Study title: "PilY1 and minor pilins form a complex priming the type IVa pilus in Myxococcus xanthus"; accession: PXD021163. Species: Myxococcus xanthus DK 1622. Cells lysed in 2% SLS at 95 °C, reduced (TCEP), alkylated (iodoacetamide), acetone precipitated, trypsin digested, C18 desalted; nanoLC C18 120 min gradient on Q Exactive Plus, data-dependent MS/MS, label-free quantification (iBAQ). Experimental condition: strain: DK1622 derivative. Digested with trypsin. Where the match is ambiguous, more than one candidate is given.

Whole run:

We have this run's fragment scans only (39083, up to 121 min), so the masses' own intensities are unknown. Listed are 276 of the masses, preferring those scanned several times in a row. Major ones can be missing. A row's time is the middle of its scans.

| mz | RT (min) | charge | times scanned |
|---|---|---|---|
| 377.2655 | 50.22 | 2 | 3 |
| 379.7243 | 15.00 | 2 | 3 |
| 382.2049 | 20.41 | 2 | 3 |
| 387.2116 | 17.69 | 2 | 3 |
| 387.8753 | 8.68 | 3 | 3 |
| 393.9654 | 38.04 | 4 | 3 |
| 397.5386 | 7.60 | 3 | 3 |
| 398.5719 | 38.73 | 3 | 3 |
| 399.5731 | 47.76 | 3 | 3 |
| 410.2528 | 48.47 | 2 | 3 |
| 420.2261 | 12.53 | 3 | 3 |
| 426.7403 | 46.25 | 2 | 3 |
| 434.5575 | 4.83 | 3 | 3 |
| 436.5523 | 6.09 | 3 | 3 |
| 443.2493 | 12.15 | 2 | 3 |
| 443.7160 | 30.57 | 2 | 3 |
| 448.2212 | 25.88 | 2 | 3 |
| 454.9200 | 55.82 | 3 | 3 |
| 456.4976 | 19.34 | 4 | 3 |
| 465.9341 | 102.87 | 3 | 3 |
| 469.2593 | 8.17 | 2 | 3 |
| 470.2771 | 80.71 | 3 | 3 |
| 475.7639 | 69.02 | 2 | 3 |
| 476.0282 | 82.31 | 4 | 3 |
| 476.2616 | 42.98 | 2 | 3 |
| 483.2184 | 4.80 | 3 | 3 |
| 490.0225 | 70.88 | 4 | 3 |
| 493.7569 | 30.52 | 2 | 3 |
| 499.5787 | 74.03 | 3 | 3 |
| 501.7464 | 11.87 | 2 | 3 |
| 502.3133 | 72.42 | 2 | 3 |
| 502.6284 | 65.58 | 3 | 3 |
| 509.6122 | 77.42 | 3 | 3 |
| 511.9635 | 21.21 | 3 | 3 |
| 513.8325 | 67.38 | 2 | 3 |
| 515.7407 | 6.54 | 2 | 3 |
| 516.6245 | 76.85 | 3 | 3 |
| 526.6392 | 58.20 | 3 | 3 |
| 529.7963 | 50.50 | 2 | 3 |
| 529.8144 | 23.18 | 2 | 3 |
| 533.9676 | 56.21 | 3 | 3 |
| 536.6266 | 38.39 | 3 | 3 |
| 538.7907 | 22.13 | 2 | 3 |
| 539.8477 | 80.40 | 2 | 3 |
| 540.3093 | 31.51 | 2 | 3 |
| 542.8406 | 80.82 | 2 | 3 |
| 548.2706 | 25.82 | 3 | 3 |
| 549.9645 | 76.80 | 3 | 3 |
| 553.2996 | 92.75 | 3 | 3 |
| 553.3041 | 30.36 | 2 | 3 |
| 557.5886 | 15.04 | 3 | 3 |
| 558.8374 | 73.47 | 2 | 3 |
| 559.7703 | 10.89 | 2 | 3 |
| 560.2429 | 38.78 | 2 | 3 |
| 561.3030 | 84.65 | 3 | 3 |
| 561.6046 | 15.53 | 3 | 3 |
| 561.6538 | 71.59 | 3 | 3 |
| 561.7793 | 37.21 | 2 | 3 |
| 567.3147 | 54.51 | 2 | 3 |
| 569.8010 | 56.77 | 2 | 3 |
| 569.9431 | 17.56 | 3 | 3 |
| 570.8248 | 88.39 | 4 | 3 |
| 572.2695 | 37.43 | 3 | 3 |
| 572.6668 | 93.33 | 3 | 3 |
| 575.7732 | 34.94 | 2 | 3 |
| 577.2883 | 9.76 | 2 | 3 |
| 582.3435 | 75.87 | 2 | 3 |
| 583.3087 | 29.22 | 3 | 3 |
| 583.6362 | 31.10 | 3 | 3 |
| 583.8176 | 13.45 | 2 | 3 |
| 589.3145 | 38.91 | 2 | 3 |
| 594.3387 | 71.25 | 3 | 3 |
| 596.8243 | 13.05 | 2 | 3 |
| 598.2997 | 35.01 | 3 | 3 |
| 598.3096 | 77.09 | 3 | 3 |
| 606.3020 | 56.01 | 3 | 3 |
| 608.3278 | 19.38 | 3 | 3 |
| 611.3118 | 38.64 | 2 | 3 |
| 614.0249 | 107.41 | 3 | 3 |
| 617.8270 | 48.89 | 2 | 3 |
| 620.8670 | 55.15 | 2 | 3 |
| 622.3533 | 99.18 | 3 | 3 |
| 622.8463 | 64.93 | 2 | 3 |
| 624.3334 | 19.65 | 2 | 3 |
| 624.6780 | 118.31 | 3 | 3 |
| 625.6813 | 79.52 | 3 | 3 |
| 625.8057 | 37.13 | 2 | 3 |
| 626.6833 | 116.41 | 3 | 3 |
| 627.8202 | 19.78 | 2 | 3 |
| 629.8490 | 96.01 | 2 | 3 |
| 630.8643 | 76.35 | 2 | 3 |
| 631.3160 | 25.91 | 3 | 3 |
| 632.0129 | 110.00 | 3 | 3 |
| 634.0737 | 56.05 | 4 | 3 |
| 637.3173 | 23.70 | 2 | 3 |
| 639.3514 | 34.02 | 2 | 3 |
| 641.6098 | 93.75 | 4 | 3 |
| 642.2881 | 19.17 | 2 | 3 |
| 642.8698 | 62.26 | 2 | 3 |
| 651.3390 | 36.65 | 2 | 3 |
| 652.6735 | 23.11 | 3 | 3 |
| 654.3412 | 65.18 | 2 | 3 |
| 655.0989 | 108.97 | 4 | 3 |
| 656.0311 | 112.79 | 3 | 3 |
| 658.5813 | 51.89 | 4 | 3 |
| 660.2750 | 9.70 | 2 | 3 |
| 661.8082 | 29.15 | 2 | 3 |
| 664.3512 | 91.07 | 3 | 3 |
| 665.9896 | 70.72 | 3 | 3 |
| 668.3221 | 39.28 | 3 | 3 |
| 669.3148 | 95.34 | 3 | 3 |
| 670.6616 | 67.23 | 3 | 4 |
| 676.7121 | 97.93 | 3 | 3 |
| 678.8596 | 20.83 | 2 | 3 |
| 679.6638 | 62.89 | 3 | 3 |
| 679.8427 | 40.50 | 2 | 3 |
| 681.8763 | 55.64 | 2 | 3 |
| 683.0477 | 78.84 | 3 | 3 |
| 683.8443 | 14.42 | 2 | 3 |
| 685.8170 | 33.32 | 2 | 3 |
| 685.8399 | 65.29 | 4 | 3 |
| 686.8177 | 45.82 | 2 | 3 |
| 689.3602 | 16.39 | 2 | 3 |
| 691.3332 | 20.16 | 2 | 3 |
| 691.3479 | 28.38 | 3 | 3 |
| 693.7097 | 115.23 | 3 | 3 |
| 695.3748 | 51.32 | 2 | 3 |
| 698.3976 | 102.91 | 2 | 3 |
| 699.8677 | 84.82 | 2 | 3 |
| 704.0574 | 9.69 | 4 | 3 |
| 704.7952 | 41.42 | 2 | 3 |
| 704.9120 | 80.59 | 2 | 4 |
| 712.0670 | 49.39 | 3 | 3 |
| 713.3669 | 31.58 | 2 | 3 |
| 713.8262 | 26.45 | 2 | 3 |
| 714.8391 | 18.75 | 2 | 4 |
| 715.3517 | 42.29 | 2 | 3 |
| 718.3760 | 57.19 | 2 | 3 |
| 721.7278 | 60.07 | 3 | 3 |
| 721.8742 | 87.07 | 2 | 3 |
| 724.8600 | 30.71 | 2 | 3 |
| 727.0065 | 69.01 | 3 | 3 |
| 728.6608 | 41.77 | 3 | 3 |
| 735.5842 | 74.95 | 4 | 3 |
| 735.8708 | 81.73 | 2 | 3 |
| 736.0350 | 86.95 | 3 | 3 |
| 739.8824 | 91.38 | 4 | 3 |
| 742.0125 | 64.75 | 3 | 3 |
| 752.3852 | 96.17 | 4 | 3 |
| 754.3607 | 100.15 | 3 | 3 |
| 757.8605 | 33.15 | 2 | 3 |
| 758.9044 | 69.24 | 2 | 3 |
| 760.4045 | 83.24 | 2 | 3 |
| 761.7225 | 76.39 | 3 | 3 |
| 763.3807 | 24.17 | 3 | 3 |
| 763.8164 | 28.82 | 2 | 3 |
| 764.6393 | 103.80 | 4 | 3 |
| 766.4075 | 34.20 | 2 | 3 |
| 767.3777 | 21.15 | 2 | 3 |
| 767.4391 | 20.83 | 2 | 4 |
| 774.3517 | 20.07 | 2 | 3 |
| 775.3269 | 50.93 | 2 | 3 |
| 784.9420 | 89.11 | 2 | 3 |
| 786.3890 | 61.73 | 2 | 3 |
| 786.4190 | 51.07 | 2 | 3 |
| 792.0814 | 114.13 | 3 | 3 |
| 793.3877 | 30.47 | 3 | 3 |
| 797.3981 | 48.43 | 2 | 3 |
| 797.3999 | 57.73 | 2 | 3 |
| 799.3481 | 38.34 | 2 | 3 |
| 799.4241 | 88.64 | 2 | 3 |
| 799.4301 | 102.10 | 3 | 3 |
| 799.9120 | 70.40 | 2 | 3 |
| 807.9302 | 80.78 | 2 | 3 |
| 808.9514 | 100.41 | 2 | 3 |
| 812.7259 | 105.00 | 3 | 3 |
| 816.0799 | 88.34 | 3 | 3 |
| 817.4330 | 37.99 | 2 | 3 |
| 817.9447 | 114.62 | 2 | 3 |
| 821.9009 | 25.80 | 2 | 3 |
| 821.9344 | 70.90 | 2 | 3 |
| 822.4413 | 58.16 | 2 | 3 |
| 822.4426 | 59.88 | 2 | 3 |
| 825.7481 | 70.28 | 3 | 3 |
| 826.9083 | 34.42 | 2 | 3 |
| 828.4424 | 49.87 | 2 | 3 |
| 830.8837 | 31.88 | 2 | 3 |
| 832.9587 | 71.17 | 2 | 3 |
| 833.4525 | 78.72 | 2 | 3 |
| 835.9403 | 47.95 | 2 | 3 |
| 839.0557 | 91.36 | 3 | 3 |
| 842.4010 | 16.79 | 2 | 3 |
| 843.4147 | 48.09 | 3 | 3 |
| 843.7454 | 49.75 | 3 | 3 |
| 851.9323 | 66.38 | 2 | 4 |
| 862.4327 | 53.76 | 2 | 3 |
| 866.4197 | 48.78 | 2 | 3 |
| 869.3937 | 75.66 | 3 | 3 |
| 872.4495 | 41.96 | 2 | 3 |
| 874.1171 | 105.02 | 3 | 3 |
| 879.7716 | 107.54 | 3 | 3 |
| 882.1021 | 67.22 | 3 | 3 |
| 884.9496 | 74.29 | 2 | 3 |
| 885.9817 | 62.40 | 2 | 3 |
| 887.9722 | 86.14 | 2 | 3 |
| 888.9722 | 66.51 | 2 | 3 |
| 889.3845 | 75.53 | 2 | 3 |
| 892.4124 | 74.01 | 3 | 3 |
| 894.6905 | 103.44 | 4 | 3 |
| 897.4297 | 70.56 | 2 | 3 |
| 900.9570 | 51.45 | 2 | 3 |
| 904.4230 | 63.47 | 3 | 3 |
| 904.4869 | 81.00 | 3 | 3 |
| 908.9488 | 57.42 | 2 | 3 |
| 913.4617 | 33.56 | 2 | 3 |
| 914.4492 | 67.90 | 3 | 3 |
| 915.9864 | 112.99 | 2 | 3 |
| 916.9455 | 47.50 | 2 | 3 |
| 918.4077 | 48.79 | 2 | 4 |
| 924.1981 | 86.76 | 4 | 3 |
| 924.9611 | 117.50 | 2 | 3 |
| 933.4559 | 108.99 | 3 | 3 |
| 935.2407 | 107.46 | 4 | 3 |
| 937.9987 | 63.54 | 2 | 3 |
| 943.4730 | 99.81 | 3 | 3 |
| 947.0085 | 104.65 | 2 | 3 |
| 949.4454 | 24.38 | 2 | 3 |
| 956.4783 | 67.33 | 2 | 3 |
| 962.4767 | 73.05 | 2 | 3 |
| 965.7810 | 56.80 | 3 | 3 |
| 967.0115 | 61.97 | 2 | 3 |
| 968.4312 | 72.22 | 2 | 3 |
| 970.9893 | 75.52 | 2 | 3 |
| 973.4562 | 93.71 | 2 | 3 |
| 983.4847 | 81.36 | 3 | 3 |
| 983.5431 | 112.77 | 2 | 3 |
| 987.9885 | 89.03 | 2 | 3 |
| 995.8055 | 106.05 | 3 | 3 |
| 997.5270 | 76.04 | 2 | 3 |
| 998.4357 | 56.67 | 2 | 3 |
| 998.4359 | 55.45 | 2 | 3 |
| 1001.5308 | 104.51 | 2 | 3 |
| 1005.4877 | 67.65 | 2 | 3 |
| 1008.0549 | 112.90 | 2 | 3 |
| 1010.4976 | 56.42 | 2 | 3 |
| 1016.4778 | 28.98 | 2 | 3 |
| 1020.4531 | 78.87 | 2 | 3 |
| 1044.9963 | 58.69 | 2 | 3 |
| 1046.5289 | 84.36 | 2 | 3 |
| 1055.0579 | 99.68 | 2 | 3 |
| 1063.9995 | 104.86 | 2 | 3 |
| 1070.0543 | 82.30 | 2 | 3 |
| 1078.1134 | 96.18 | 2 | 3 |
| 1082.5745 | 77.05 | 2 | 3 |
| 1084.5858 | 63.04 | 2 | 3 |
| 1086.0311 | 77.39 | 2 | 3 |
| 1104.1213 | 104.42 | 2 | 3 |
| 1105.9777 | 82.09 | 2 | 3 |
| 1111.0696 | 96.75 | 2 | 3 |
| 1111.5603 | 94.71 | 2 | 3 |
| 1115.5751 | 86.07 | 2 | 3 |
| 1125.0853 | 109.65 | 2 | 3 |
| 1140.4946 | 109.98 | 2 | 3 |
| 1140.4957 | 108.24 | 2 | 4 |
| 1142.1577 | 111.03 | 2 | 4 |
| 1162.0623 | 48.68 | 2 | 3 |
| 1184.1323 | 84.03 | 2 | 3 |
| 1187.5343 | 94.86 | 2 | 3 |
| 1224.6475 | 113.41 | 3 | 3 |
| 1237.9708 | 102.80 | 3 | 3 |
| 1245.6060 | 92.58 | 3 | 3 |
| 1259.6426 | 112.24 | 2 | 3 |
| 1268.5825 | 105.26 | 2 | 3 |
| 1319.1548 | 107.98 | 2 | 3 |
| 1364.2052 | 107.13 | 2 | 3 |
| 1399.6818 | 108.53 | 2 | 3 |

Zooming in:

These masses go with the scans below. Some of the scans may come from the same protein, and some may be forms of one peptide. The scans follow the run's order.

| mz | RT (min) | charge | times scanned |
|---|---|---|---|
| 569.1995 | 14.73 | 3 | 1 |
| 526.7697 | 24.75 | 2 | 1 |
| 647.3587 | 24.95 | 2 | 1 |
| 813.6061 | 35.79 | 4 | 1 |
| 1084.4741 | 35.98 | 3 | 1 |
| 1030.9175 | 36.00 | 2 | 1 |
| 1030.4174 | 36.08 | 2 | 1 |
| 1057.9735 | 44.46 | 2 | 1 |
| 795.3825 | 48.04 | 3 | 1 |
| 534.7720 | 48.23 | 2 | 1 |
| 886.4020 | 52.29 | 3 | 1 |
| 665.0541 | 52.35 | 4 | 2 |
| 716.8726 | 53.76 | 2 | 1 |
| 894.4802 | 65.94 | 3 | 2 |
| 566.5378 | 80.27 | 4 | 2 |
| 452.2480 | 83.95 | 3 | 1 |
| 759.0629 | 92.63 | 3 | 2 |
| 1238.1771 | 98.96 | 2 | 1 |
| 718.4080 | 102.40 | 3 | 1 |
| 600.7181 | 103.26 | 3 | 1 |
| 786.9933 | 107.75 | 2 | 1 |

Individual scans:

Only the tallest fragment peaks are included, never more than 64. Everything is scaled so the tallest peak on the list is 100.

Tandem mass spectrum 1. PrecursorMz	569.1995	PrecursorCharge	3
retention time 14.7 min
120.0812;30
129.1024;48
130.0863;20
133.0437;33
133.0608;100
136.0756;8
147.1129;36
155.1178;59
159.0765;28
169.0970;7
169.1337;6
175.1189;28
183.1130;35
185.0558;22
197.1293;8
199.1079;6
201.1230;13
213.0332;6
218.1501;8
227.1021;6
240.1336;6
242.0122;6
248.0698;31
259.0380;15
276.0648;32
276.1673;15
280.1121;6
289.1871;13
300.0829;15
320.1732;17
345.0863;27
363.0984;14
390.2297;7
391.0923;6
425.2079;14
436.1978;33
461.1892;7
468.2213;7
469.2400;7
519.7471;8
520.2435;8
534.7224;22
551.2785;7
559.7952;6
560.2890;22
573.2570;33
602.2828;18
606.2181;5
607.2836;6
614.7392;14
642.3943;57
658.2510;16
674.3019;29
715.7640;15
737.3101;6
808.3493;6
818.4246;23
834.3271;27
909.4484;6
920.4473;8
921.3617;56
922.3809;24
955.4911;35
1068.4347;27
Labelled peaks: y1 = 175.1189; y2 = 276.1673; y3 = 436.1978; y4 = 573.2570; y5 = 674.3019; y6 = 834.3271; y7 = 921.3617; y7^2 = 461.1892; y8 = 1068.4347; y8^2 = 534.7224; y9^2 = 614.7392; y10^2 = 658.2510; y11^2 = 715.7640; b2 = 276.0648; b3 = 391.0923; y9-17^2 = 606.2181; a2 = 248.0698; a3 = 363.0984; immonium F = 120.0812; immonium C(cam) = 133.0437
Hits:
  DC[Carbamidomethyl]DSC[Carbamidomethyl]FSC[Carbamidomethyl]THC[Carbamidomethyl]TR [confident]
Source protein: Caib/baif family protein (MXAN_1990, Q1DAU9)

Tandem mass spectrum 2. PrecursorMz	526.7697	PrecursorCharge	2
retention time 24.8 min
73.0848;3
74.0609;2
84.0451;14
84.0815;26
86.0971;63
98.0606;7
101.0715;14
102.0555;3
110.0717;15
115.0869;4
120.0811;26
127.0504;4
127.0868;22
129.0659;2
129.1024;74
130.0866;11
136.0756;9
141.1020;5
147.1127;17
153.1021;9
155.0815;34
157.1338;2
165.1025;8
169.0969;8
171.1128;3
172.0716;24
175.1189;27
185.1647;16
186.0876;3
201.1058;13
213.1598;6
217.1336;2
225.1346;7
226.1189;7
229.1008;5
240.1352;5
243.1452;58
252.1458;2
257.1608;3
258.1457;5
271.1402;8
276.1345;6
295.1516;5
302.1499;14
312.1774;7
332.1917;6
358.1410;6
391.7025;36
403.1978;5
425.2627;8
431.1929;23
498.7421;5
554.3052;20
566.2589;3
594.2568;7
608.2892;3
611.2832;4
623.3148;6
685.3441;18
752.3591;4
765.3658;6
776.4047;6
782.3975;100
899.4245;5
Labelled peaks: y1 = 175.1189; y2 = 312.1774; y3 = 425.2627; y4 = 554.3052; y5 = 685.3441; y6 = 782.3975; y6^2 = 391.7025; b3 = 172.0716; b4 = 271.1402; y2-17 = 295.1516; y6-17 = 765.3658; a4 = 243.1452; internal-PME = 358.1410; internal-PMEIH = 608.2892; immonium E-18 = 84.0451; immonium L/I = 86.0971; immonium E = 102.0555; immonium H = 110.0717
Hits:
  GGGVPMEIHR [confident]
Source protein: Dienelactone hydrolase family protein (MXAN_6883, Q1CX75)

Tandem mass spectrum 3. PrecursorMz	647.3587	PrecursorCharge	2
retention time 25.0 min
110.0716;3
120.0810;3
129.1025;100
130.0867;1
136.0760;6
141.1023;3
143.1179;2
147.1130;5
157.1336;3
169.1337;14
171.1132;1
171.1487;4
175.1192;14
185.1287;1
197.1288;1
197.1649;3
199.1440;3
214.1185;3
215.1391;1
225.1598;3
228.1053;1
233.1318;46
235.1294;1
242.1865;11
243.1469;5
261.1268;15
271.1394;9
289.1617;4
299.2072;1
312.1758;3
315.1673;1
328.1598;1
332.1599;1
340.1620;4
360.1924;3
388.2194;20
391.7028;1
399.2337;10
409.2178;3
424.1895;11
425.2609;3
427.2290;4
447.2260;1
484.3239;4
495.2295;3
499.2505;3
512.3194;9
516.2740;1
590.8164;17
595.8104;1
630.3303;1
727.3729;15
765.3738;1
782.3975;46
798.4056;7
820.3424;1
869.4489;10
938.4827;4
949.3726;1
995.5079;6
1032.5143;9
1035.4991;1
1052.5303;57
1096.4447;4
Relative to scan 2, this peptide measures about 241.18 Da heavier. The peaks in common include scan 2's y1, y2, y3, y6 and y6^2. Moved by the same mass: scan 2's b4 to 512.3194 (b6 here).
Labelled peaks: y1 = 175.1192; y2 = 312.1758; y3 = 425.2609; y6 = 782.3975; y6^2 = 391.7028; y8 = 938.4827; y9 = 995.5079; y10 = 1052.5303; y11^2 = 590.8164; b2 = 242.1865; b3 = 299.2072; b6 = 512.3194; b9 = 869.4489; y6-17 = 765.3738; y10-17 = 1035.4991; b2-17 = 225.1598; a6 = 484.3239; internal-GGV = 214.1185; internal-KGG = 243.1469; internal-GGGV = 271.1394; immonium H = 110.0716
Hits:
  LKGGGVPMEIHR [confident]
Source protein: Dienelactone hydrolase family protein (MXAN_6883, Q1CX75)
Apparently also in the isolation window: M[Oxidation]IYAAPNQPGSK, charge 2, m/z 646.82; its peaks: y1 = 147.1130; b2 = 261.1268; y4 = 388.2194; b3 = 424.1895; b4 = 495.2295; y5 = 516.2740; y7 = 727.3729; y8 = 798.4056; y10 = 1032.5143

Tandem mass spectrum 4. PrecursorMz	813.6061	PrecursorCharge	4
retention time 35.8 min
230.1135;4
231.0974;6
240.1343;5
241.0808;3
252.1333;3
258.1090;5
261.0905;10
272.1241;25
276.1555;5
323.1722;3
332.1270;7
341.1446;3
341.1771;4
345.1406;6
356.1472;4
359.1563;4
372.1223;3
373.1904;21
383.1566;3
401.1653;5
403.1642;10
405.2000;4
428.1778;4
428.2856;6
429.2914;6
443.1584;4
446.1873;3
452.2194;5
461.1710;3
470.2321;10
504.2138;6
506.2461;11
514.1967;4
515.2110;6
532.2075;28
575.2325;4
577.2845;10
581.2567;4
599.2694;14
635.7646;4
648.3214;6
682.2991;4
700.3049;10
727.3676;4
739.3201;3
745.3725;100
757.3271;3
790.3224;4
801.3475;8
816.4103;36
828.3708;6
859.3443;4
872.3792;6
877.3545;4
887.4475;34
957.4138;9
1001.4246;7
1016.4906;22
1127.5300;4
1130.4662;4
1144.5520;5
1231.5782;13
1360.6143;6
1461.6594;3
Labelled peaks: y2 = 276.1555; y3 = 405.2000; y4 = 506.2461; y5 = 577.2845; y6 = 648.3214; y7 = 745.3725; y7^2 = 373.1904; y8 = 816.4103; y9 = 887.4475; y10 = 1016.4906; y11 = 1144.5520; y12 = 1231.5782; y13 = 1360.6143; y14 = 1461.6594; b3 = 272.1241; b4 = 403.1642; b5 = 532.2075; b7 = 700.3049; b8 = 801.3475; b9 = 872.3792; b10 = 1001.4246; b11 = 1130.4662; y7-18 = 727.3676; y11-17 = 1127.5300; b5-18 = 514.1967; a5 = 504.2138; internal-TGA = 230.1135; internal-ET = 231.0974; internal-AAP = 240.1343; internal-QE = 258.1090; internal-EM = 261.0905; internal-AEM = 332.1270; internal-ESQ = 345.1406; internal-ETGA = 359.1563; internal-TESQ = 446.1873; internal-AEME = 461.1710; internal-PATAEE = 599.2694
Hits:
  AAEMEPATAEETGAESSGATESQEAAPAATEEK [confident]
Source protein: Lipoprotein (MXAN_4956, Q1D2L1)

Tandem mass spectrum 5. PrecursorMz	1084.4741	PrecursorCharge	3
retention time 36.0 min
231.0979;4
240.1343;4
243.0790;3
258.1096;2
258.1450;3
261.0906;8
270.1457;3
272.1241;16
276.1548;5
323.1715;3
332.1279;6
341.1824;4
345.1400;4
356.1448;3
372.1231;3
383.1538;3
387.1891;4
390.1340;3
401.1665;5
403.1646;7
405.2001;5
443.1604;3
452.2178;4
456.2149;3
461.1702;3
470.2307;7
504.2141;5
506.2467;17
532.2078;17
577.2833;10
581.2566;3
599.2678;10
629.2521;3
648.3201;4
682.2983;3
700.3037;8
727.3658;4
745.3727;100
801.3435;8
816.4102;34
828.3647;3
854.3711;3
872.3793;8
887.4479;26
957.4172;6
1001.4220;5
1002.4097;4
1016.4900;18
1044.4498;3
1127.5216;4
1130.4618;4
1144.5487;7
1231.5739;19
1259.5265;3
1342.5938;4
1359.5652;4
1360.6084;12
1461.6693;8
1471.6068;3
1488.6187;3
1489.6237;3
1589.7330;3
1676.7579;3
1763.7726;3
The same neutral mass as scan 4, at another charge and at about the same time. Shared peaks include that scan's y7, y8, y9, y10, y11, y12, y13 and y14.
Labelled peaks: y2 = 276.1548; y3 = 405.2001; y4 = 506.2467; y5 = 577.2833; y6 = 648.3201; y7 = 745.3727; y8 = 816.4102; y9 = 887.4479; y10 = 1016.4900; y11 = 1144.5487; y12 = 1231.5739; y13 = 1360.6084; y14 = 1461.6693; y16 = 1589.7330; y17 = 1676.7579; y18 = 1763.7726; b3 = 272.1241; b4 = 403.1646; b5 = 532.2078; b6 = 629.2521; b7 = 700.3037; b8 = 801.3435; b9 = 872.3793; b10 = 1001.4220; b11 = 1130.4618; b14 = 1359.5652; b15 = 1488.6187; y2-18 = 258.1450; y3-18 = 387.1891; y7-18 = 727.3658; y11-17 = 1127.5216; b9-18 = 854.3711; a5 = 504.2141; internal-ET = 231.0979; internal-AAP = 240.1343; internal-EM-18 = 243.0790; internal-QE = 258.1096; internal-EM = 261.0906; internal-PAT = 270.1457; internal-AEM = 332.1279; internal-PATA = 341.1824; internal-ESQ = 345.1400; internal-EME-18 = 372.1231; internal-EME = 390.1340; internal-AEME = 461.1702; internal-PATAEE = 599.2678; b15+i = 1489.6237
Hits:
  AAEMEPATAEETGAESSGATESQEAAPAATEEK [confident]
Source protein: Lipoprotein (MXAN_4956, Q1D2L1)

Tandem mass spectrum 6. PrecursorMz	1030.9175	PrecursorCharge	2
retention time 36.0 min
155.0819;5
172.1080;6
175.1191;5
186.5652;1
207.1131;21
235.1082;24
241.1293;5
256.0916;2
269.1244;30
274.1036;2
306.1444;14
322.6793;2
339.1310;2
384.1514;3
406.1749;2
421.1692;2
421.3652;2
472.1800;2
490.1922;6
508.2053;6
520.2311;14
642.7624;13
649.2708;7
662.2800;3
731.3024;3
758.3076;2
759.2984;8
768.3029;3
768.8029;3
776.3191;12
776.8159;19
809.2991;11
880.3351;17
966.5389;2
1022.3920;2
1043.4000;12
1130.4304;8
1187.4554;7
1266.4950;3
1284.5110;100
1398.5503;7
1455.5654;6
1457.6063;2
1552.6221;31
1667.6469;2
Labelled peaks: y1 = 175.1191; y4 = 520.2311; y5 = 649.2708; y6 = 809.2991; y7 = 880.3351; y8 = 1043.4000; y9 = 1130.4304; y10 = 1187.4554; y11 = 1284.5110; y11^2 = 642.7624; y12 = 1398.5503; y13 = 1455.5654; y14 = 1552.6221; y14^2 = 776.8159; y15 = 1667.6469; b2 = 235.1082; b3 = 306.1444; b5 = 508.2053; b7 = 662.2800; b8 = 776.3191; y11-18 = 1266.4950; y14-17^2 = 768.3029; b5-18 = 490.1922; b8-18 = 758.3076; b8-17 = 759.2984; a2 = 207.1131; internal-PG = 155.0819; internal-ASD-18 = 256.0916; internal-PGN = 269.1244; internal-ASD = 274.1036; internal-DPGN = 384.1514; internal-FASD = 421.1692; y14-17^2+i = 768.8029
Hits:
  SFASDPGNPGSYAC[Carbamidomethyl]EGC[Carbamidomethyl]QR picked at isotope +1 [confident]
Source protein: Caib/baif family protein (MXAN_1990, Q1DAU9)

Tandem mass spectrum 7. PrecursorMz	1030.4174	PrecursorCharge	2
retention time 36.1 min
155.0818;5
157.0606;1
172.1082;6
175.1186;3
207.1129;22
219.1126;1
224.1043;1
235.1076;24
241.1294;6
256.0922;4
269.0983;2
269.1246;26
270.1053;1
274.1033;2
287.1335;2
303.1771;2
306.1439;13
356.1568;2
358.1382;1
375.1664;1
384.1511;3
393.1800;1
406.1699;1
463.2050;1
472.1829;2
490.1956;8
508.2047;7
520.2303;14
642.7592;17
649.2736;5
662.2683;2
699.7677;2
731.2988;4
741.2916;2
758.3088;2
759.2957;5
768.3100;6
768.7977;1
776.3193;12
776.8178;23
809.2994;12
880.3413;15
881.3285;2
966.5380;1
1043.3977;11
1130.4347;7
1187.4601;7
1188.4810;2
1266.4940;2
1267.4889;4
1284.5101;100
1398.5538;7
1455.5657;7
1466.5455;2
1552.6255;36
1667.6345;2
Labelled peaks: y1 = 175.1186; y2 = 303.1771; y3 = 463.2050; y4 = 520.2303; y5 = 649.2736; y6 = 809.2994; y7 = 880.3413; y8 = 1043.3977; y9 = 1130.4347; y10 = 1187.4601; y11 = 1284.5101; y11^2 = 642.7592; y12 = 1398.5538; y13 = 1455.5657; y14 = 1552.6255; y14^2 = 776.8178; y15 = 1667.6345; b2 = 235.1076; b3 = 306.1439; b4 = 393.1800; b5 = 508.2047; b7 = 662.2683; b8 = 776.3193; y11-18 = 1266.4940; y11-17 = 1267.4889; y14-17^2 = 768.3100; b4-18 = 375.1664; b5-18 = 490.1956; b8-18 = 758.3088; b8-17 = 759.2957; a2 = 207.1129; internal-PG = 155.0818; internal-FA = 219.1126; internal-ASD-18 = 256.0922; internal-PGN = 269.1246; internal-ASD = 274.1033; internal-NPGS = 356.1568; internal-DPGN = 384.1511
Hits:
  SFASDPGNPGSYAC[Carbamidomethyl]EGC[Carbamidomethyl]QR [confident]
Source protein: Caib/baif family protein (MXAN_1990, Q1DAU9)

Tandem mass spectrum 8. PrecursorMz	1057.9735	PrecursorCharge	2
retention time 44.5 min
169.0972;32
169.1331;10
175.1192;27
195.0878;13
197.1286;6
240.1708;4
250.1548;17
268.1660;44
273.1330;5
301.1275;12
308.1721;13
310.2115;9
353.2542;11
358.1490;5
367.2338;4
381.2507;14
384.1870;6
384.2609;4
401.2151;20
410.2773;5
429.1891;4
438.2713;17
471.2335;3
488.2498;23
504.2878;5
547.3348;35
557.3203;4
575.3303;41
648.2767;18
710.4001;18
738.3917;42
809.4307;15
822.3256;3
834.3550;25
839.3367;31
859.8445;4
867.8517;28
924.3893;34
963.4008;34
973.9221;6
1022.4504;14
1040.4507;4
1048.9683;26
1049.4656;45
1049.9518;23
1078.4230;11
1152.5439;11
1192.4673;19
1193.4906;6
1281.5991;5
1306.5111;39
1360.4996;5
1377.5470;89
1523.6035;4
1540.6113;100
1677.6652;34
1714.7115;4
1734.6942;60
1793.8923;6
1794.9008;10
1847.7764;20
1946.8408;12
Labelled peaks: y1 = 175.1192; y3 = 401.2151; y4 = 488.2498; y5 = 648.2767; y6 = 834.3550; y7 = 963.4008; y8 = 1078.4230; y9 = 1192.4673; y10 = 1306.5111; y11 = 1377.5470; y12 = 1540.6113; y13 = 1677.6652; y13^2 = 839.3367; y14 = 1734.6942; y14^2 = 867.8517; y15 = 1847.7764; y15^2 = 924.3893; y16 = 1946.8408; y16^2 = 973.9221; y17^2 = 1022.4504; b2 = 169.0972; b3 = 268.1660; b4 = 381.2507; b5 = 438.2713; b6 = 575.3303; b7 = 738.3917; b8 = 809.4307; b11 = 1152.5439; b12 = 1281.5991; b15 = 1714.7115; y3-17 = 384.1870; b3-18 = 250.1548; b6-18 = 557.3203; a3 = 240.1708; a4 = 353.2542; a5 = 410.2773; a6 = 547.3348; a7 = 710.4001; prec-18^2 = 1048.9683; prec-17^2 = 1049.4656; internal-PV-28 = 169.1331; internal-GH = 195.0878; internal-PV = 197.1286; internal-HY-28 = 273.1330; internal-HY = 301.1275; internal-LGH = 308.1721; internal-PVL = 310.2115; internal-GHY = 358.1490; internal-PVLG = 367.2338; internal-GHYA = 429.1891; internal-LGHY = 471.2335
Hits:
  APVLGHYANNDEWC[Carbamidomethyl]SPER [confident]
Source protein: Dienelactone hydrolase family protein (MXAN_6883, Q1CX75)

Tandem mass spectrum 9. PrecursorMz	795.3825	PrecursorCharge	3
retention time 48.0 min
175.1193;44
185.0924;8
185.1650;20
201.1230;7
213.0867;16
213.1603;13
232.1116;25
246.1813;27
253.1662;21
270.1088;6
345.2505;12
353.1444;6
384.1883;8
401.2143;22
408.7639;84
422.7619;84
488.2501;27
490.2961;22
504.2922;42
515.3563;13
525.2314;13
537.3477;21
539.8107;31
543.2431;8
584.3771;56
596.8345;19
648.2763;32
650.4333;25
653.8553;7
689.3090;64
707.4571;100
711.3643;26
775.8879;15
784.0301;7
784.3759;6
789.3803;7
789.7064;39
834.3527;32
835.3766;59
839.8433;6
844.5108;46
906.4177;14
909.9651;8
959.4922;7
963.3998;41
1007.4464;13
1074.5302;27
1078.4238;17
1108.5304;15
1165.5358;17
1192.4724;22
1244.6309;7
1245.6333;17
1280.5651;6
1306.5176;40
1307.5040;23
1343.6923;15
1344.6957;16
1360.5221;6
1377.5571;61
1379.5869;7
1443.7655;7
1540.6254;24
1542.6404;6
Compared with scan 8, this peptide measures about 269.19 Da heavier. Recurring here: that scan's y5, y6, y7, y8, y9, y10, y11 and y12. Shifted by that mass: that scan's b3 to 537.3477 (b5 here), b4 to 650.4333 (b6 here), b5 to 707.4571 (b7 here), b6 to 844.5108 (b8 here).
Labelled peaks: y1 = 175.1193; y3 = 401.2143; y4 = 488.2501; y5 = 648.2763; y6 = 834.3527; y7 = 963.3998; y8 = 1078.4238; y9 = 1192.4724; y10 = 1306.5176; y11 = 1377.5571; y12 = 1540.6254; b5 = 537.3477; b6 = 650.4333; b7 = 707.4571; b8 = 844.5108; b8^2 = 422.7619; b9^2 = 504.2922; b10^2 = 539.8107; b11^2 = 596.8345; b12^2 = 653.8553; b13^2 = 711.3643; b14^2 = 775.8879; y3-17 = 384.1883; y11-17 = 1360.5221; b2-17 = 253.1662; prec-18^3 = 789.3803; prec-17^3 = 789.7064; internal-SP = 185.0924; internal-VL-28 = 185.1650; internal-VL = 213.1603
Hits:
  IRAPVLGHYANNDEWC[Carbamidomethyl]SPER [confident]
Source protein: Dienelactone hydrolase family protein (MXAN_6883, Q1CX75)

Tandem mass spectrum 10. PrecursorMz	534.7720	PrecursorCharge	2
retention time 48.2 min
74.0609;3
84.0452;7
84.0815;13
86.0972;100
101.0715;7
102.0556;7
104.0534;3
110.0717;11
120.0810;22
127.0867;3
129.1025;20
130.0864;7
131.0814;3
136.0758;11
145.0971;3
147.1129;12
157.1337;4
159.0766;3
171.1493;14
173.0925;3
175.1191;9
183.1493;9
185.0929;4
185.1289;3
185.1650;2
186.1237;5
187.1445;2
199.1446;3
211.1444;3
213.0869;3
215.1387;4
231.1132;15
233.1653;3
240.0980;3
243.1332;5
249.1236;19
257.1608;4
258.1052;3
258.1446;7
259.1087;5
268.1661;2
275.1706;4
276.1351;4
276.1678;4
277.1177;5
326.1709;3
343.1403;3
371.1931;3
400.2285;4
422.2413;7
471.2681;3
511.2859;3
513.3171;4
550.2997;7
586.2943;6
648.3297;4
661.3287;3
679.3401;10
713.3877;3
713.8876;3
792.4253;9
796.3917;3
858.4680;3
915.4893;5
Labelled peaks: y1 = 147.1129; y2 = 275.1706; y3 = 422.2413; y4 = 550.2997; y5 = 679.3401; y6 = 792.4253; b2 = 277.1177; y1-18 = 129.1025; y1-17 = 130.0864; y2-18 = 257.1608; y2-17 = 258.1446; y5-18 = 661.3287; b2-18 = 259.1087; a1 = 102.0556; a2 = 249.1236; internal-LE-28 = 215.1387; internal-LE = 243.1332; internal-QF = 276.1351; internal-LEQ = 371.1931; immonium E-18 = 84.0452; immonium K-17 = 84.0815; immonium L/I = 86.0972; immonium Q = 101.0715; immonium F = 120.0810
Hits:
  EFLEQFQK [confident]
Source protein: Caib/baif family protein (MXAN_1990, Q1DAU9)

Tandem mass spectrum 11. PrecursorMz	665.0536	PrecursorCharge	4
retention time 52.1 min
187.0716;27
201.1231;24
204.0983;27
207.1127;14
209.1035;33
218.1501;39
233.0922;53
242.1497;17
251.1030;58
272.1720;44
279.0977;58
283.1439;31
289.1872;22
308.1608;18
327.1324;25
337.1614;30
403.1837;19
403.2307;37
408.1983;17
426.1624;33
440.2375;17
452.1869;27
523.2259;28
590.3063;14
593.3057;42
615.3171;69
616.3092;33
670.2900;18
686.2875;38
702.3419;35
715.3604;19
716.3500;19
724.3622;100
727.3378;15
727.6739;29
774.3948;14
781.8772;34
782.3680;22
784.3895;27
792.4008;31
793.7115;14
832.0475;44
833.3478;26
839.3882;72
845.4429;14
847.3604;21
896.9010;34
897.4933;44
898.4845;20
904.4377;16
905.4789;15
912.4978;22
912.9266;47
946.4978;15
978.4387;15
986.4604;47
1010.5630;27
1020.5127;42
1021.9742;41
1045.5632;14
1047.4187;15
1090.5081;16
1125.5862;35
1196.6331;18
Labelled peaks: y2 = 218.1501; y3 = 289.1872; y4 = 403.2307; y6 = 615.3171; y6^2 = 308.1608; y7 = 702.3419; y13^2 = 724.3622; y14^2 = 781.8772; y15^2 = 839.3882; y16^2 = 912.9266; y17^2 = 986.4604; y18^2 = 1021.9742; y19^2 = 1090.5081; y19^3 = 727.3378; y21^3 = 793.7115; y22^3 = 832.0475; b2 = 279.0977; b6 = 686.2875; b7 = 833.3478; b14^2 = 847.3604; b15^2 = 896.9010; b16^2 = 978.4387; y2-17 = 201.1231; y13-18^2 = 715.3604; a2 = 251.1030; internal-DA = 187.0716; internal-HA = 209.1035; internal-PDN = 327.1324; internal-AQH = 337.1614; internal-AQHA = 408.1983; internal-DAQH = 452.1869; y19^3+i = 727.6739
Hits:
  YDAQHAFFN[Deamidated]DTRPEVYSPDNAAK [confident]
Source protein: Dienelactone hydrolase family protein (MXAN_6883, Q1CX75)

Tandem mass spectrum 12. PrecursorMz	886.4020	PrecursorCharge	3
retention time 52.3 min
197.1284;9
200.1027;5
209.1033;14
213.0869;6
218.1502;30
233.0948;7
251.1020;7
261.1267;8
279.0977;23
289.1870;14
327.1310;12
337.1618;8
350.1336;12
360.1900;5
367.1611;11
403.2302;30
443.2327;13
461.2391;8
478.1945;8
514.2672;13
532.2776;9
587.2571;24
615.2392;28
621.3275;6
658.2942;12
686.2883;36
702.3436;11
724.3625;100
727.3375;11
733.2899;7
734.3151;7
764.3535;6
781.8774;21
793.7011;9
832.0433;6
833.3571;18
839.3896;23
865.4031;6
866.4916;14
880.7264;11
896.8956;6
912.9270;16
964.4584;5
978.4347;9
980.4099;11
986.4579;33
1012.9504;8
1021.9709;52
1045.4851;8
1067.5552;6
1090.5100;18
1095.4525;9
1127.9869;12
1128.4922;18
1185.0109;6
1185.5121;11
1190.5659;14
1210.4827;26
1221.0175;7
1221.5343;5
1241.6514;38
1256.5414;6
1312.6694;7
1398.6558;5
Same neutral mass as scan 11, in a different charge state and at about the same time. Recurring here: that scan's y14^2, y15^2, y16^2, y17^2, y18^2, y19^2, y21^3 and y22^3.
Labelled peaks: y2 = 218.1502; y3 = 289.1870; y4 = 403.2302; y7 = 702.3436; y8 = 865.4031; y11 = 1190.5659; y13^2 = 724.3625; y14^2 = 781.8774; y15^2 = 839.3896; y16^2 = 912.9270; y17^2 = 986.4579; y18^2 = 1021.9709; y19^2 = 1090.5100; y21^3 = 793.7011; y22^3 = 832.0433; b2 = 279.0977; b3 = 350.1336; b4 = 478.1945; b6 = 686.2883; b7 = 833.3571; b9 = 1095.4525; b10 = 1210.4827; b12^2 = 734.3151; b15^2 = 896.8956; b16^2 = 978.4347; b19^2 = 1127.9869; b20^2 = 1185.0109; b17-18^2 = 1012.9504; a2 = 251.1020; a6 = 658.2942; prec-17^3 = 880.7264; internal-AQ = 200.1027; internal-HA = 209.1033; internal-PD = 213.0869; internal-PDN = 327.1310; internal-AQH = 337.1618; b19^2+i = 1128.4922; b20^2+i = 1185.5121
Hits:
  YDAQHAFFN[Deamidated]DTRPEVYSPDNAAK [confident]
Source protein: Dienelactone hydrolase family protein (MXAN_6883, Q1CX75)

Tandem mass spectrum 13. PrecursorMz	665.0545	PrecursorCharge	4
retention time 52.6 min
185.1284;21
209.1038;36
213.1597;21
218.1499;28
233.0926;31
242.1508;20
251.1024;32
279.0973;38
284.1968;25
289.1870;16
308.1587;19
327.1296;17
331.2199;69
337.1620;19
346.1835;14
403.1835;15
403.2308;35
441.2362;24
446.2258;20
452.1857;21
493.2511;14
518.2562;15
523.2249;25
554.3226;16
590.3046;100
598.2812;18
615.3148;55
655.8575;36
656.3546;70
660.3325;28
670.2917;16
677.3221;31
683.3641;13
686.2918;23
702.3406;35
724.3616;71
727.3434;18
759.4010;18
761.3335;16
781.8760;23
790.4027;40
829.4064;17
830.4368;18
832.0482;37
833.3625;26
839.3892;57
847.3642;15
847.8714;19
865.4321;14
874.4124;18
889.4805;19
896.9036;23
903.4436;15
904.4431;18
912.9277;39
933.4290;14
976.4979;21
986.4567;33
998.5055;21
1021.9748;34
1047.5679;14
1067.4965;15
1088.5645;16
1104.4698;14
The same precursor as scan 11. The peaks in common include scan 11's y13^2, y14^2, y15^2, y16^2, y17^2, y18^2, y19^3 and y22^3.
Labelled peaks: y2 = 218.1499; y3 = 289.1870; y4 = 403.2308; y5 = 518.2562; y6 = 615.3148; y6^2 = 308.1587; y7 = 702.3406; y13^2 = 724.3616; y14^2 = 781.8760; y15^2 = 839.3892; y16^2 = 912.9277; y17^2 = 986.4567; y18^2 = 1021.9748; y19^3 = 727.3434; y22^3 = 832.0482; b2 = 279.0973; b6 = 686.2918; b7 = 833.3625; b14^2 = 847.3642; b15^2 = 896.9036; y6-17 = 598.2812; a2 = 251.1024; internal-HA = 209.1038; internal-PDN = 327.1296; internal-AQH = 337.1620; internal-DAQH = 452.1857; b14^2+i = 847.8714
Hits:
  YDAQHAFFN[Deamidated]DTRPEVYSPDNAAK [confident]
Source protein: Dienelactone hydrolase family protein (MXAN_6883, Q1CX75)

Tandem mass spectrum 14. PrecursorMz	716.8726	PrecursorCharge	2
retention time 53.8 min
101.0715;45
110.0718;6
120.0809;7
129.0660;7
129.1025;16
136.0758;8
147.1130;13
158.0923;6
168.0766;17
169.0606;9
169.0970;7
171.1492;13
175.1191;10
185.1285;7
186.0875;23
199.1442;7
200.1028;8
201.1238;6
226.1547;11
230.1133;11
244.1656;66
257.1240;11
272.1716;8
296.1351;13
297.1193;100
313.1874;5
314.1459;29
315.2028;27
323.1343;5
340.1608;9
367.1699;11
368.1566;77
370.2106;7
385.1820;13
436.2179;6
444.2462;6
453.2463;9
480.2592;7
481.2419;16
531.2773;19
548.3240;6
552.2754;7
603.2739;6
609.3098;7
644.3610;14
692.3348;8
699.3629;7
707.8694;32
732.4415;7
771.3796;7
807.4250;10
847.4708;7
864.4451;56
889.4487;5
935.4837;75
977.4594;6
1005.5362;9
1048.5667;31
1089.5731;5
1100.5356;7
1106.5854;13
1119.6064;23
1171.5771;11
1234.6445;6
Labelled peaks: y1 = 147.1130; y2 = 244.1656; y3 = 315.2028; y4 = 444.2462; y5 = 531.2773; y6 = 644.3610; y7 = 807.4250; y8 = 864.4451; y9 = 935.4837; y10 = 1048.5667; y11 = 1119.6064; b2 = 186.0875; b3 = 314.1459; b4 = 385.1820; y1-18 = 129.1025; y2-18 = 226.1547; b2-18 = 168.0766; b2-17 = 169.0606; b3-18 = 296.1351; b3-17 = 297.1193; b4-18 = 367.1699; b4-17 = 368.1566; b5-18 = 480.2592; b5-17 = 481.2419; b6-17 = 552.2754; b8-18 = 771.3796; b11-18 = 1100.5356; b12-18 = 1171.5771; a1 = 101.0715; a2 = 158.0923; prec-18^2 = 707.8694; internal-AG = 129.0660; internal-AP = 169.0970; internal-AL = 185.1285; internal-QA = 200.1028; internal-LS = 201.1238; internal-GQA = 257.1240; internal-QAL = 313.1874; internal-GQAL = 370.2106; immonium Y = 136.0758
Hits:
  QGQALAGYLSEAPK [confident]
Source protein: Dienelactone hydrolase family protein (MXAN_6883, Q1CX75)

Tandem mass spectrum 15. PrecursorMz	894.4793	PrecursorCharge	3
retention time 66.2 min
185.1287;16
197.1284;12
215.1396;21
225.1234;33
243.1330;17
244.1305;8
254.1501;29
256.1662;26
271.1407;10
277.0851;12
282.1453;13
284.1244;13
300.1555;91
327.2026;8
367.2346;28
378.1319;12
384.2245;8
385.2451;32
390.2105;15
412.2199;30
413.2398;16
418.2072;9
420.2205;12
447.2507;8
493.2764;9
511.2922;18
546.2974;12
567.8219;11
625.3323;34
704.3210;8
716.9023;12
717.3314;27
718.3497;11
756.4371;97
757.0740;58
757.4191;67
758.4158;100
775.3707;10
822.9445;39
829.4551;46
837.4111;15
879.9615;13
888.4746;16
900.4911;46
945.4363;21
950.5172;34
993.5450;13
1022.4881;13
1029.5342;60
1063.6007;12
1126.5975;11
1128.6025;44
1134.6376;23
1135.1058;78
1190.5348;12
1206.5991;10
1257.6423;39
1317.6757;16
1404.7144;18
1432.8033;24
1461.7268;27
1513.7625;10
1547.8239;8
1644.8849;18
Labelled peaks: none
Hits: no peptide assigned

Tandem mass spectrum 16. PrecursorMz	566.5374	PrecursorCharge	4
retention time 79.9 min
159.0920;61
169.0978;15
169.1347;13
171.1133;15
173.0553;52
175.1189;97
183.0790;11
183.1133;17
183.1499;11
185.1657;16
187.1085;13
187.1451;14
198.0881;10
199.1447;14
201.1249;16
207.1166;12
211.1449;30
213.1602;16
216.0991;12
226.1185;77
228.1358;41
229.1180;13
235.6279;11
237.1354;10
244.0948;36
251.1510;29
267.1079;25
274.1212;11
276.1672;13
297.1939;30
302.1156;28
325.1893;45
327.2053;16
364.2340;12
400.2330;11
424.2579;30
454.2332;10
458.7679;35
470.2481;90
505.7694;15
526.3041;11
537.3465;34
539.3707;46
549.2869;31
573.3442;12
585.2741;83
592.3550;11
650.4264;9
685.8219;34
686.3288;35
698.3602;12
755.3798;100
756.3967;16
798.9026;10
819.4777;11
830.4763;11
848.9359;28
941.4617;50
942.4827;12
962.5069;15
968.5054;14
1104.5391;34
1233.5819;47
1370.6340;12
Labelled peaks: y1 = 175.1189; y2 = 276.1672; y3^2 = 207.1166; y4 = 470.2481; y4^2 = 235.6279; y5 = 585.2741; y6 = 698.3602; y7 = 755.3798; y8 = 941.4617; y9 = 1104.5391; y10 = 1233.5819; y11 = 1370.6340; y11^2 = 685.8219; y13^2 = 798.9026; y18^4 = 505.7694; b2 = 173.0553; b3 = 244.0948; a3 = 216.0991; internal-AP = 169.0978; internal-AV = 171.1133; internal-VL-28 = 185.1657; internal-VV = 199.1447; internal-LN[Deamidated]-28 = 201.1249; internal-VL = 213.1602; internal-APG = 226.1185; internal-GAV = 228.1358; internal-LN[Deamidated] = 229.1180; internal-IH = 251.1510; internal-HE = 267.1079; internal-PGAV = 325.1893; internal-GAVV = 327.2053; internal-LIH = 364.2340; internal-PGAVV = 424.2579; immonium W = 159.0920; y11^2+i = 686.3288
Hits:
  GDAPGAVVLIHEYWGLN[Deamidated]GHTR [confident]
Source protein: Dienelactone hydrolase family protein (MXAN_6883, Q1CX75)

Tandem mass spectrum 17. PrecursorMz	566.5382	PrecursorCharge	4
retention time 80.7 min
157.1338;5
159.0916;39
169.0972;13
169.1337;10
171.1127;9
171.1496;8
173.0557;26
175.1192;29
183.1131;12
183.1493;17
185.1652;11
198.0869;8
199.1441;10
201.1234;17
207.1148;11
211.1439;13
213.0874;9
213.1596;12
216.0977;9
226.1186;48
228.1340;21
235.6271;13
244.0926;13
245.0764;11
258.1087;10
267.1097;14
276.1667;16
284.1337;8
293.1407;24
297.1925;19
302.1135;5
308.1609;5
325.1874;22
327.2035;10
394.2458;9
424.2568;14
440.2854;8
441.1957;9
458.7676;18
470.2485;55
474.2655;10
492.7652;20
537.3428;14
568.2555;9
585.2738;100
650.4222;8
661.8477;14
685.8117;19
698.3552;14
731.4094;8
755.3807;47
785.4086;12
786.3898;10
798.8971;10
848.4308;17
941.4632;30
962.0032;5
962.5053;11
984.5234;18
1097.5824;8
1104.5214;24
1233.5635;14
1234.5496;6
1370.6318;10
The same precursor as scan 16. The peaks in common include that scan's y6, y7, y8, y9, y10, y11, y11^2 and y13^2.
Labelled peaks: y1 = 175.1192; y2 = 276.1667; y3^2 = 207.1148; y4 = 470.2485; y4^2 = 235.6271; y5 = 585.2738; y5^2 = 293.1407; y6 = 698.3552; y7 = 755.3807; y8 = 941.4632; y9 = 1104.5214; y10 = 1233.5635; y11 = 1370.6318; y11^2 = 685.8117; y13^2 = 798.8971; y14^2 = 848.4308; y17^2 = 962.0032; b2 = 173.0557; b3 = 244.0926; b13^2 = 661.8477; y5-17 = 568.2555; y5-18^2 = 284.1337; a3 = 216.0977; internal-AP = 169.0972; internal-AV = 171.1127; internal-VV-28 = 171.1496; internal-VL-28 = 185.1652; internal-VV = 199.1441; internal-VL = 213.1596; internal-APG = 226.1186; internal-GAV = 228.1340; internal-HE = 267.1097; internal-PGAV = 325.1874; internal-GAVV = 327.2035; internal-PGAVV = 424.2568; internal-PGAVVL = 537.3428; immonium W = 159.0916; y17^2+i = 962.5053
Hits:
  GDAPGAVVLIHEYWGLN[Deamidated]GHTR [confident]
Source protein: Dienelactone hydrolase family protein (MXAN_6883, Q1CX75)

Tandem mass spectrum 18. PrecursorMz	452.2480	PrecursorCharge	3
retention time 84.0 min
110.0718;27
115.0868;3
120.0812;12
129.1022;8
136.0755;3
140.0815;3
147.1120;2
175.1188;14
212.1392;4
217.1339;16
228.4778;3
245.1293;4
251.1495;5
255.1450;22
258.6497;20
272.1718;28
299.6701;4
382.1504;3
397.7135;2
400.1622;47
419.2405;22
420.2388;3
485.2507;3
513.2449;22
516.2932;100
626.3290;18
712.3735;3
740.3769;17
Labelled peaks: y1 = 175.1188; y2 = 272.1718; y3 = 419.2405; y4 = 516.2932; y4^2 = 258.6497; b3 = 400.1622; b4 = 513.2449; b5 = 626.3290; b6 = 740.3769; y2-17 = 255.1450; y5-17^2 = 299.6701; y6-17 = 712.3735; b3-18 = 382.1504; a4 = 485.2507; internal-PF-28 = 217.1339; internal-PF = 245.1293; internal-HI = 251.1495; immonium H = 110.0718; immonium F = 120.0812
Hits:
  DFHILNVPFPR [confident]
Source protein: Caib/baif family protein (MXAN_1990, Q1DAU9)

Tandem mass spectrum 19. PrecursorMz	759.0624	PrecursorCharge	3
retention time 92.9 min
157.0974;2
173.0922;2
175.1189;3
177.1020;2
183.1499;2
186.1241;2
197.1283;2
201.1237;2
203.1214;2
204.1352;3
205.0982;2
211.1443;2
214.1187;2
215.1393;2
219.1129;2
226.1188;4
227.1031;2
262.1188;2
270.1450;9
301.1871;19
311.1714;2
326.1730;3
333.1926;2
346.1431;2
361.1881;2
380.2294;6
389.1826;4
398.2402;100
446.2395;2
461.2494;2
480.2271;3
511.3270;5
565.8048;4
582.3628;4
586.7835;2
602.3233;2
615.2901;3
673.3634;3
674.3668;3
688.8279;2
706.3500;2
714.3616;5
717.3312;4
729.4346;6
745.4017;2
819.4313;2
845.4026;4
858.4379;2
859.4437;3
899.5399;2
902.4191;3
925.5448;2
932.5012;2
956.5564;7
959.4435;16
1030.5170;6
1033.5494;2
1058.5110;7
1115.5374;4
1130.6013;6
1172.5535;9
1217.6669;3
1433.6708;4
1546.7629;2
Labelled peaks: y2 = 204.1352; y3 = 301.1871; y4 = 398.2402; y5 = 511.3270; y6 = 582.3628; y7 = 729.4346; y9 = 899.5399; y10 = 956.5564; y13 = 1217.6669; b5 = 615.2901; b6 = 714.3616; b7 = 845.4026; b8 = 902.4191; b9 = 959.4435; b9^2 = 480.2271; b10 = 1058.5110; b11 = 1115.5374; b12 = 1172.5535; b12^2 = 586.7835; b14^2 = 688.8279; b15 = 1433.6708; b15^2 = 717.3312; b16 = 1546.7629; y2-18 = 186.1241; y4-18 = 380.2294; a2 = 205.0982; a10 = 1030.5170; internal-GV = 157.0974; internal-LP-28 = 183.1499; internal-LP = 211.1443; internal-GGV = 214.1187; internal-FA = 219.1129; internal-PE = 227.1031; internal-GGF = 262.1188; internal-PEV = 326.1730; internal-VGGF = 361.1881
Hits:
  TMRPEVMGGVGGFGGLFALPPGK [confident]
Source protein: Phosphoribosylformylglycinamidine cyclo-ligase (purM, Q1D8V5)

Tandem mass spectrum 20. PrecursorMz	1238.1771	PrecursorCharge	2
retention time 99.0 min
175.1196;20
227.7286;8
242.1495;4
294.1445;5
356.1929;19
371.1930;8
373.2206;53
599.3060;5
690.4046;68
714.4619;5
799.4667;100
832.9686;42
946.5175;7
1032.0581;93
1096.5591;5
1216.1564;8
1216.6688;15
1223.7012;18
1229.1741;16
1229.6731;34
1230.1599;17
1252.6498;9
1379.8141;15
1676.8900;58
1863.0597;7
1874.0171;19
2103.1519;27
Labelled peaks: y1 = 175.1196; y3 = 373.2206; y7 = 799.4667; y11 = 1223.7012; y12 = 1379.8141; y12^2 = 690.4046; y15^2 = 832.9686; y19^2 = 1032.0581; b11 = 1096.5591; b12 = 1252.6498; b16 = 1676.8900; b20 = 2103.1519; y3-17 = 356.1929; y17-17 = 1874.0171; prec-18^2 = 1229.1741; prec-17^2 = 1229.6731; internal-ALDA = 371.1930
Hits:
  LALDATPEGLDRPLVDALLEPTR [probable]
Source protein: Phosphoribosylformylglycinamidine cyclo-ligase (purM, Q1D8V5)

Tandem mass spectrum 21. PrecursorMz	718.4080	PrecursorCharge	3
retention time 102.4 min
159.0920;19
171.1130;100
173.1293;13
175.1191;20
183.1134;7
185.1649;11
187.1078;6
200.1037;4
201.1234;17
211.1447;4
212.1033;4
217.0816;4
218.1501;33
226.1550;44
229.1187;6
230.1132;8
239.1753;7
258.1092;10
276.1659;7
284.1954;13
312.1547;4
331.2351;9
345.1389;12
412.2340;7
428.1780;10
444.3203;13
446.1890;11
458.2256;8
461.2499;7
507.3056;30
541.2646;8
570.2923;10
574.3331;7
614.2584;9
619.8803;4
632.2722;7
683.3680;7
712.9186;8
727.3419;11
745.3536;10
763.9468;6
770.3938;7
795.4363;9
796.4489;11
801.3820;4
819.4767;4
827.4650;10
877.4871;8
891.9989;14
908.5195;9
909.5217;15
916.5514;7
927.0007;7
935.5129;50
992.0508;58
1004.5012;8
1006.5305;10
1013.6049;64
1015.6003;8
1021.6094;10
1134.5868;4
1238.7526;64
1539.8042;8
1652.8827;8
Labelled peaks: y2 = 218.1501; y3 = 331.2351; y4 = 444.3203; y8 = 916.5514; y9 = 1013.6049; y9^2 = 507.3056; y11 = 1238.7526; y11^2 = 619.8803; y12^2 = 712.9186; y14^2 = 827.4650; y15^2 = 891.9989; y16^2 = 935.5129; y17^2 = 992.0508; b2 = 171.1130; b3 = 284.1954; y2-17 = 201.1234; y16-17^2 = 927.0007; internal-PI = 211.1447; internal-QT-18 = 212.1033; internal-SE = 217.0816; internal-PK = 226.1550; internal-DL = 229.1187; internal-QT = 230.1132; internal-EQ = 258.1092; internal-SEQ = 345.1389; internal-WPK = 412.2340; internal-SEQT = 446.1890; internal-LSEQ = 458.2256; internal-PPIFD = 570.2923; immonium W = 159.0920
Hits:
  AVLSEQTWPKPPIFDLIAK [confident]
Source protein: Phosphoribosylformylglycinamidine cyclo-ligase (purM, Q1D8V5)

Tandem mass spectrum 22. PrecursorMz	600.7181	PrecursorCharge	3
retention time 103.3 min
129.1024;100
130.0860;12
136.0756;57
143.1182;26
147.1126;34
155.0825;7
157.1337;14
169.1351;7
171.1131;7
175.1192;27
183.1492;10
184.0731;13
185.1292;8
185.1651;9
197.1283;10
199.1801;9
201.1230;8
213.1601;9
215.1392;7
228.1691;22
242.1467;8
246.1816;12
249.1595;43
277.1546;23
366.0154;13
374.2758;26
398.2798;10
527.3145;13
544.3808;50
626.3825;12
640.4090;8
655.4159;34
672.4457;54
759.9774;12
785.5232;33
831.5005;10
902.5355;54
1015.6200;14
Labelled peaks: y1 = 147.1126; y2 = 246.1816; y3 = 374.2758; y5 = 544.3808; y6 = 672.4457; y7 = 785.5232; b2 = 277.1546; b7 = 831.5005; b8 = 902.5355; b9 = 1015.6200; y1-18 = 129.1024; y1-17 = 130.0860; y2-18 = 228.1691; y6-17 = 655.4159; y12-17^2 = 640.4090; a2 = 249.1595; internal-AV-28 = 143.1182; internal-LA-28 = 157.1337; internal-AV = 171.1131; internal-LA = 185.1292; internal-VL-28 = 185.1651; internal-VL = 213.1601; immonium Y = 136.0756
Hits:
  IYVKDVLALLQAVKVK [confident]
Source protein: Phosphoribosylformylglycinamidine cyclo-ligase (purM, Q1D8V5)

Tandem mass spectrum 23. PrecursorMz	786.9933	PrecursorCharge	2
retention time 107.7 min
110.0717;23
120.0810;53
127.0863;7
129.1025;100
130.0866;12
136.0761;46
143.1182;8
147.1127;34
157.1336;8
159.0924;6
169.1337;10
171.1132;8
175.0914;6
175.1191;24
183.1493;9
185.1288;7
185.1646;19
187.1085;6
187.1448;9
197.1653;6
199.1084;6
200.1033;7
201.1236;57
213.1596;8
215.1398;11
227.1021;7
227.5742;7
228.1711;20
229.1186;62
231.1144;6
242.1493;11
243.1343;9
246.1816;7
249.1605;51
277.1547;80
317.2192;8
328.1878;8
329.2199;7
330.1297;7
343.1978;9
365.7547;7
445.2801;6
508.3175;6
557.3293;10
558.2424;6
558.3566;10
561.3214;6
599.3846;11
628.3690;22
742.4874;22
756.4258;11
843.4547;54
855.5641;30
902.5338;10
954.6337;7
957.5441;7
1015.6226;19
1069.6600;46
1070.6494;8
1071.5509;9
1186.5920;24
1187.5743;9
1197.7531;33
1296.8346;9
Against scan 22, this peptide measures about 227.16 Da lighter. Recurring here: that scan's b2, b8, b9, y1 and y2. Moved by the same mass: that scan's y5 to 317.2192 (y3 here), y6 to 445.2801 (y4 here), y7 to 558.3566 (y5 here).
Labelled peaks: y1 = 147.1127; y2 = 246.1816; y3 = 317.2192; y4 = 445.2801; y5 = 558.3566; y7 = 742.4874; y8 = 855.5641; y9 = 954.6337; y10 = 1069.6600; y11 = 1197.7531; y11^2 = 599.3846; y12 = 1296.8346; b2 = 277.1547; b8 = 902.5338; b9 = 1015.6226; b9^2 = 508.3175; y1-18 = 129.1025; y1-17 = 130.0866; y2-18 = 228.1711; a2 = 249.1605; internal-DVL = 328.1878; internal-VKD = 343.1978; immonium Y = 136.0761
Hits:
  IYVKDVLALLQAVK [confident]
Source protein: Phosphoribosylformylglycinamidine cyclo-ligase (purM, Q1D8V5)

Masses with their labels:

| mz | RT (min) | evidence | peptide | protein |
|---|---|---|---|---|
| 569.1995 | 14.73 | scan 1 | DC[Carbamidomethyl]DSC[Carbamidomethyl]FSC[Carbamidomethyl]THC[Carbamidomethyl]TR | Caib/baif family protein (Q1DAU9) |
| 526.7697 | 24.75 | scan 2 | GGGVPMEIHR | Dienelactone hydrolase family protein (Q1CX75) |
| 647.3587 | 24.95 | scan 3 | LKGGGVPMEIHR | Dienelactone hydrolase family protein (Q1CX75) |
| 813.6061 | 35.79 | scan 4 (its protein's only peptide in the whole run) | AAEMEPATAEETGAESSGATESQEAAPAATEEK | Lipoprotein (Q1D2L1) (rests on one peptide) |
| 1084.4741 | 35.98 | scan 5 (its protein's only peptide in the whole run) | AAEMEPATAEETGAESSGATESQEAAPAATEEK | Lipoprotein (Q1D2L1) (rests on one peptide) |
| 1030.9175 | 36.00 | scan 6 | SFASDPGNPGSYAC[Carbamidomethyl]EGC[Carbamidomethyl]QR picked at isotope +1 | Caib/baif family protein (Q1DAU9) |
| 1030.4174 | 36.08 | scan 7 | SFASDPGNPGSYAC[Carbamidomethyl]EGC[Carbamidomethyl]QR | Caib/baif family protein (Q1DAU9) |
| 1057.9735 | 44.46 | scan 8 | APVLGHYANNDEWC[Carbamidomethyl]SPER | Dienelactone hydrolase family protein (Q1CX75) |
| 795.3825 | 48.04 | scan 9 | IRAPVLGHYANNDEWC[Carbamidomethyl]SPER | Dienelactone hydrolase family protein (Q1CX75) |
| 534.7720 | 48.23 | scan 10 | EFLEQFQK | Caib/baif family protein (Q1DAU9) |
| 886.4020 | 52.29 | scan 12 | YDAQHAFFN[Deamidated]DTRPEVYSPDNAAK | Dienelactone hydrolase family protein (Q1CX75) |
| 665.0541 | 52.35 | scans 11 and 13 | YDAQHAFFN[Deamidated]DTRPEVYSPDNAAK | Dienelactone hydrolase family protein (Q1CX75) |
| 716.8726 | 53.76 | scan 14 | QGQALAGYLSEAPK | Dienelactone hydrolase family protein (Q1CX75) |
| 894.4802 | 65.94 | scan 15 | unknown | - |
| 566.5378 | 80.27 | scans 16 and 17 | GDAPGAVVLIHEYWGLN[Deamidated]GHTR | Dienelactone hydrolase family protein (Q1CX75) |
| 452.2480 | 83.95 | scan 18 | DFHILNVPFPR | Caib/baif family protein (Q1DAU9) |
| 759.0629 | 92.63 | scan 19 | TMRPEVMGGVGGFGGLFALPPGK | purM |
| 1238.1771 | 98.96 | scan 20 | LALDATPEGLDRPLVDALLEPTR | purM |
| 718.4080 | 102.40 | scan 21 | AVLSEQTWPKPPIFDLIAK | purM |
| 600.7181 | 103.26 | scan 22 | IYVKDVLALLQAVKVK | purM |
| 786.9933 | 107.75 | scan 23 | IYVKDVLALLQAVK | purM |

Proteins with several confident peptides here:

- Scans 1, 6, 7, 10 and 18: 4 peptides of Caib/baif family protein (MXAN_1990, Q1DAU9). These scans cover residues 35-42, 46-64, 73-85 and 141-151 of its 168 residues.
- Scans 2, 3, 8, 9, 11, 12, 13, 14, 16 and 17: 7 peptides of Dienelactone hydrolase family protein (MXAN_6883, Q1CX75). These scans cover residues 11-45, 149-168 and 176-210 of its 224 residues.
- Scans 19, 20, 21, 22 and 23: 5 peptides of Phosphoribosylformylglycinamidine cyclo-ligase (purM, Q1D8V5). These scans cover residues 29-51, 204-242 and 266-284 of its 345 residues.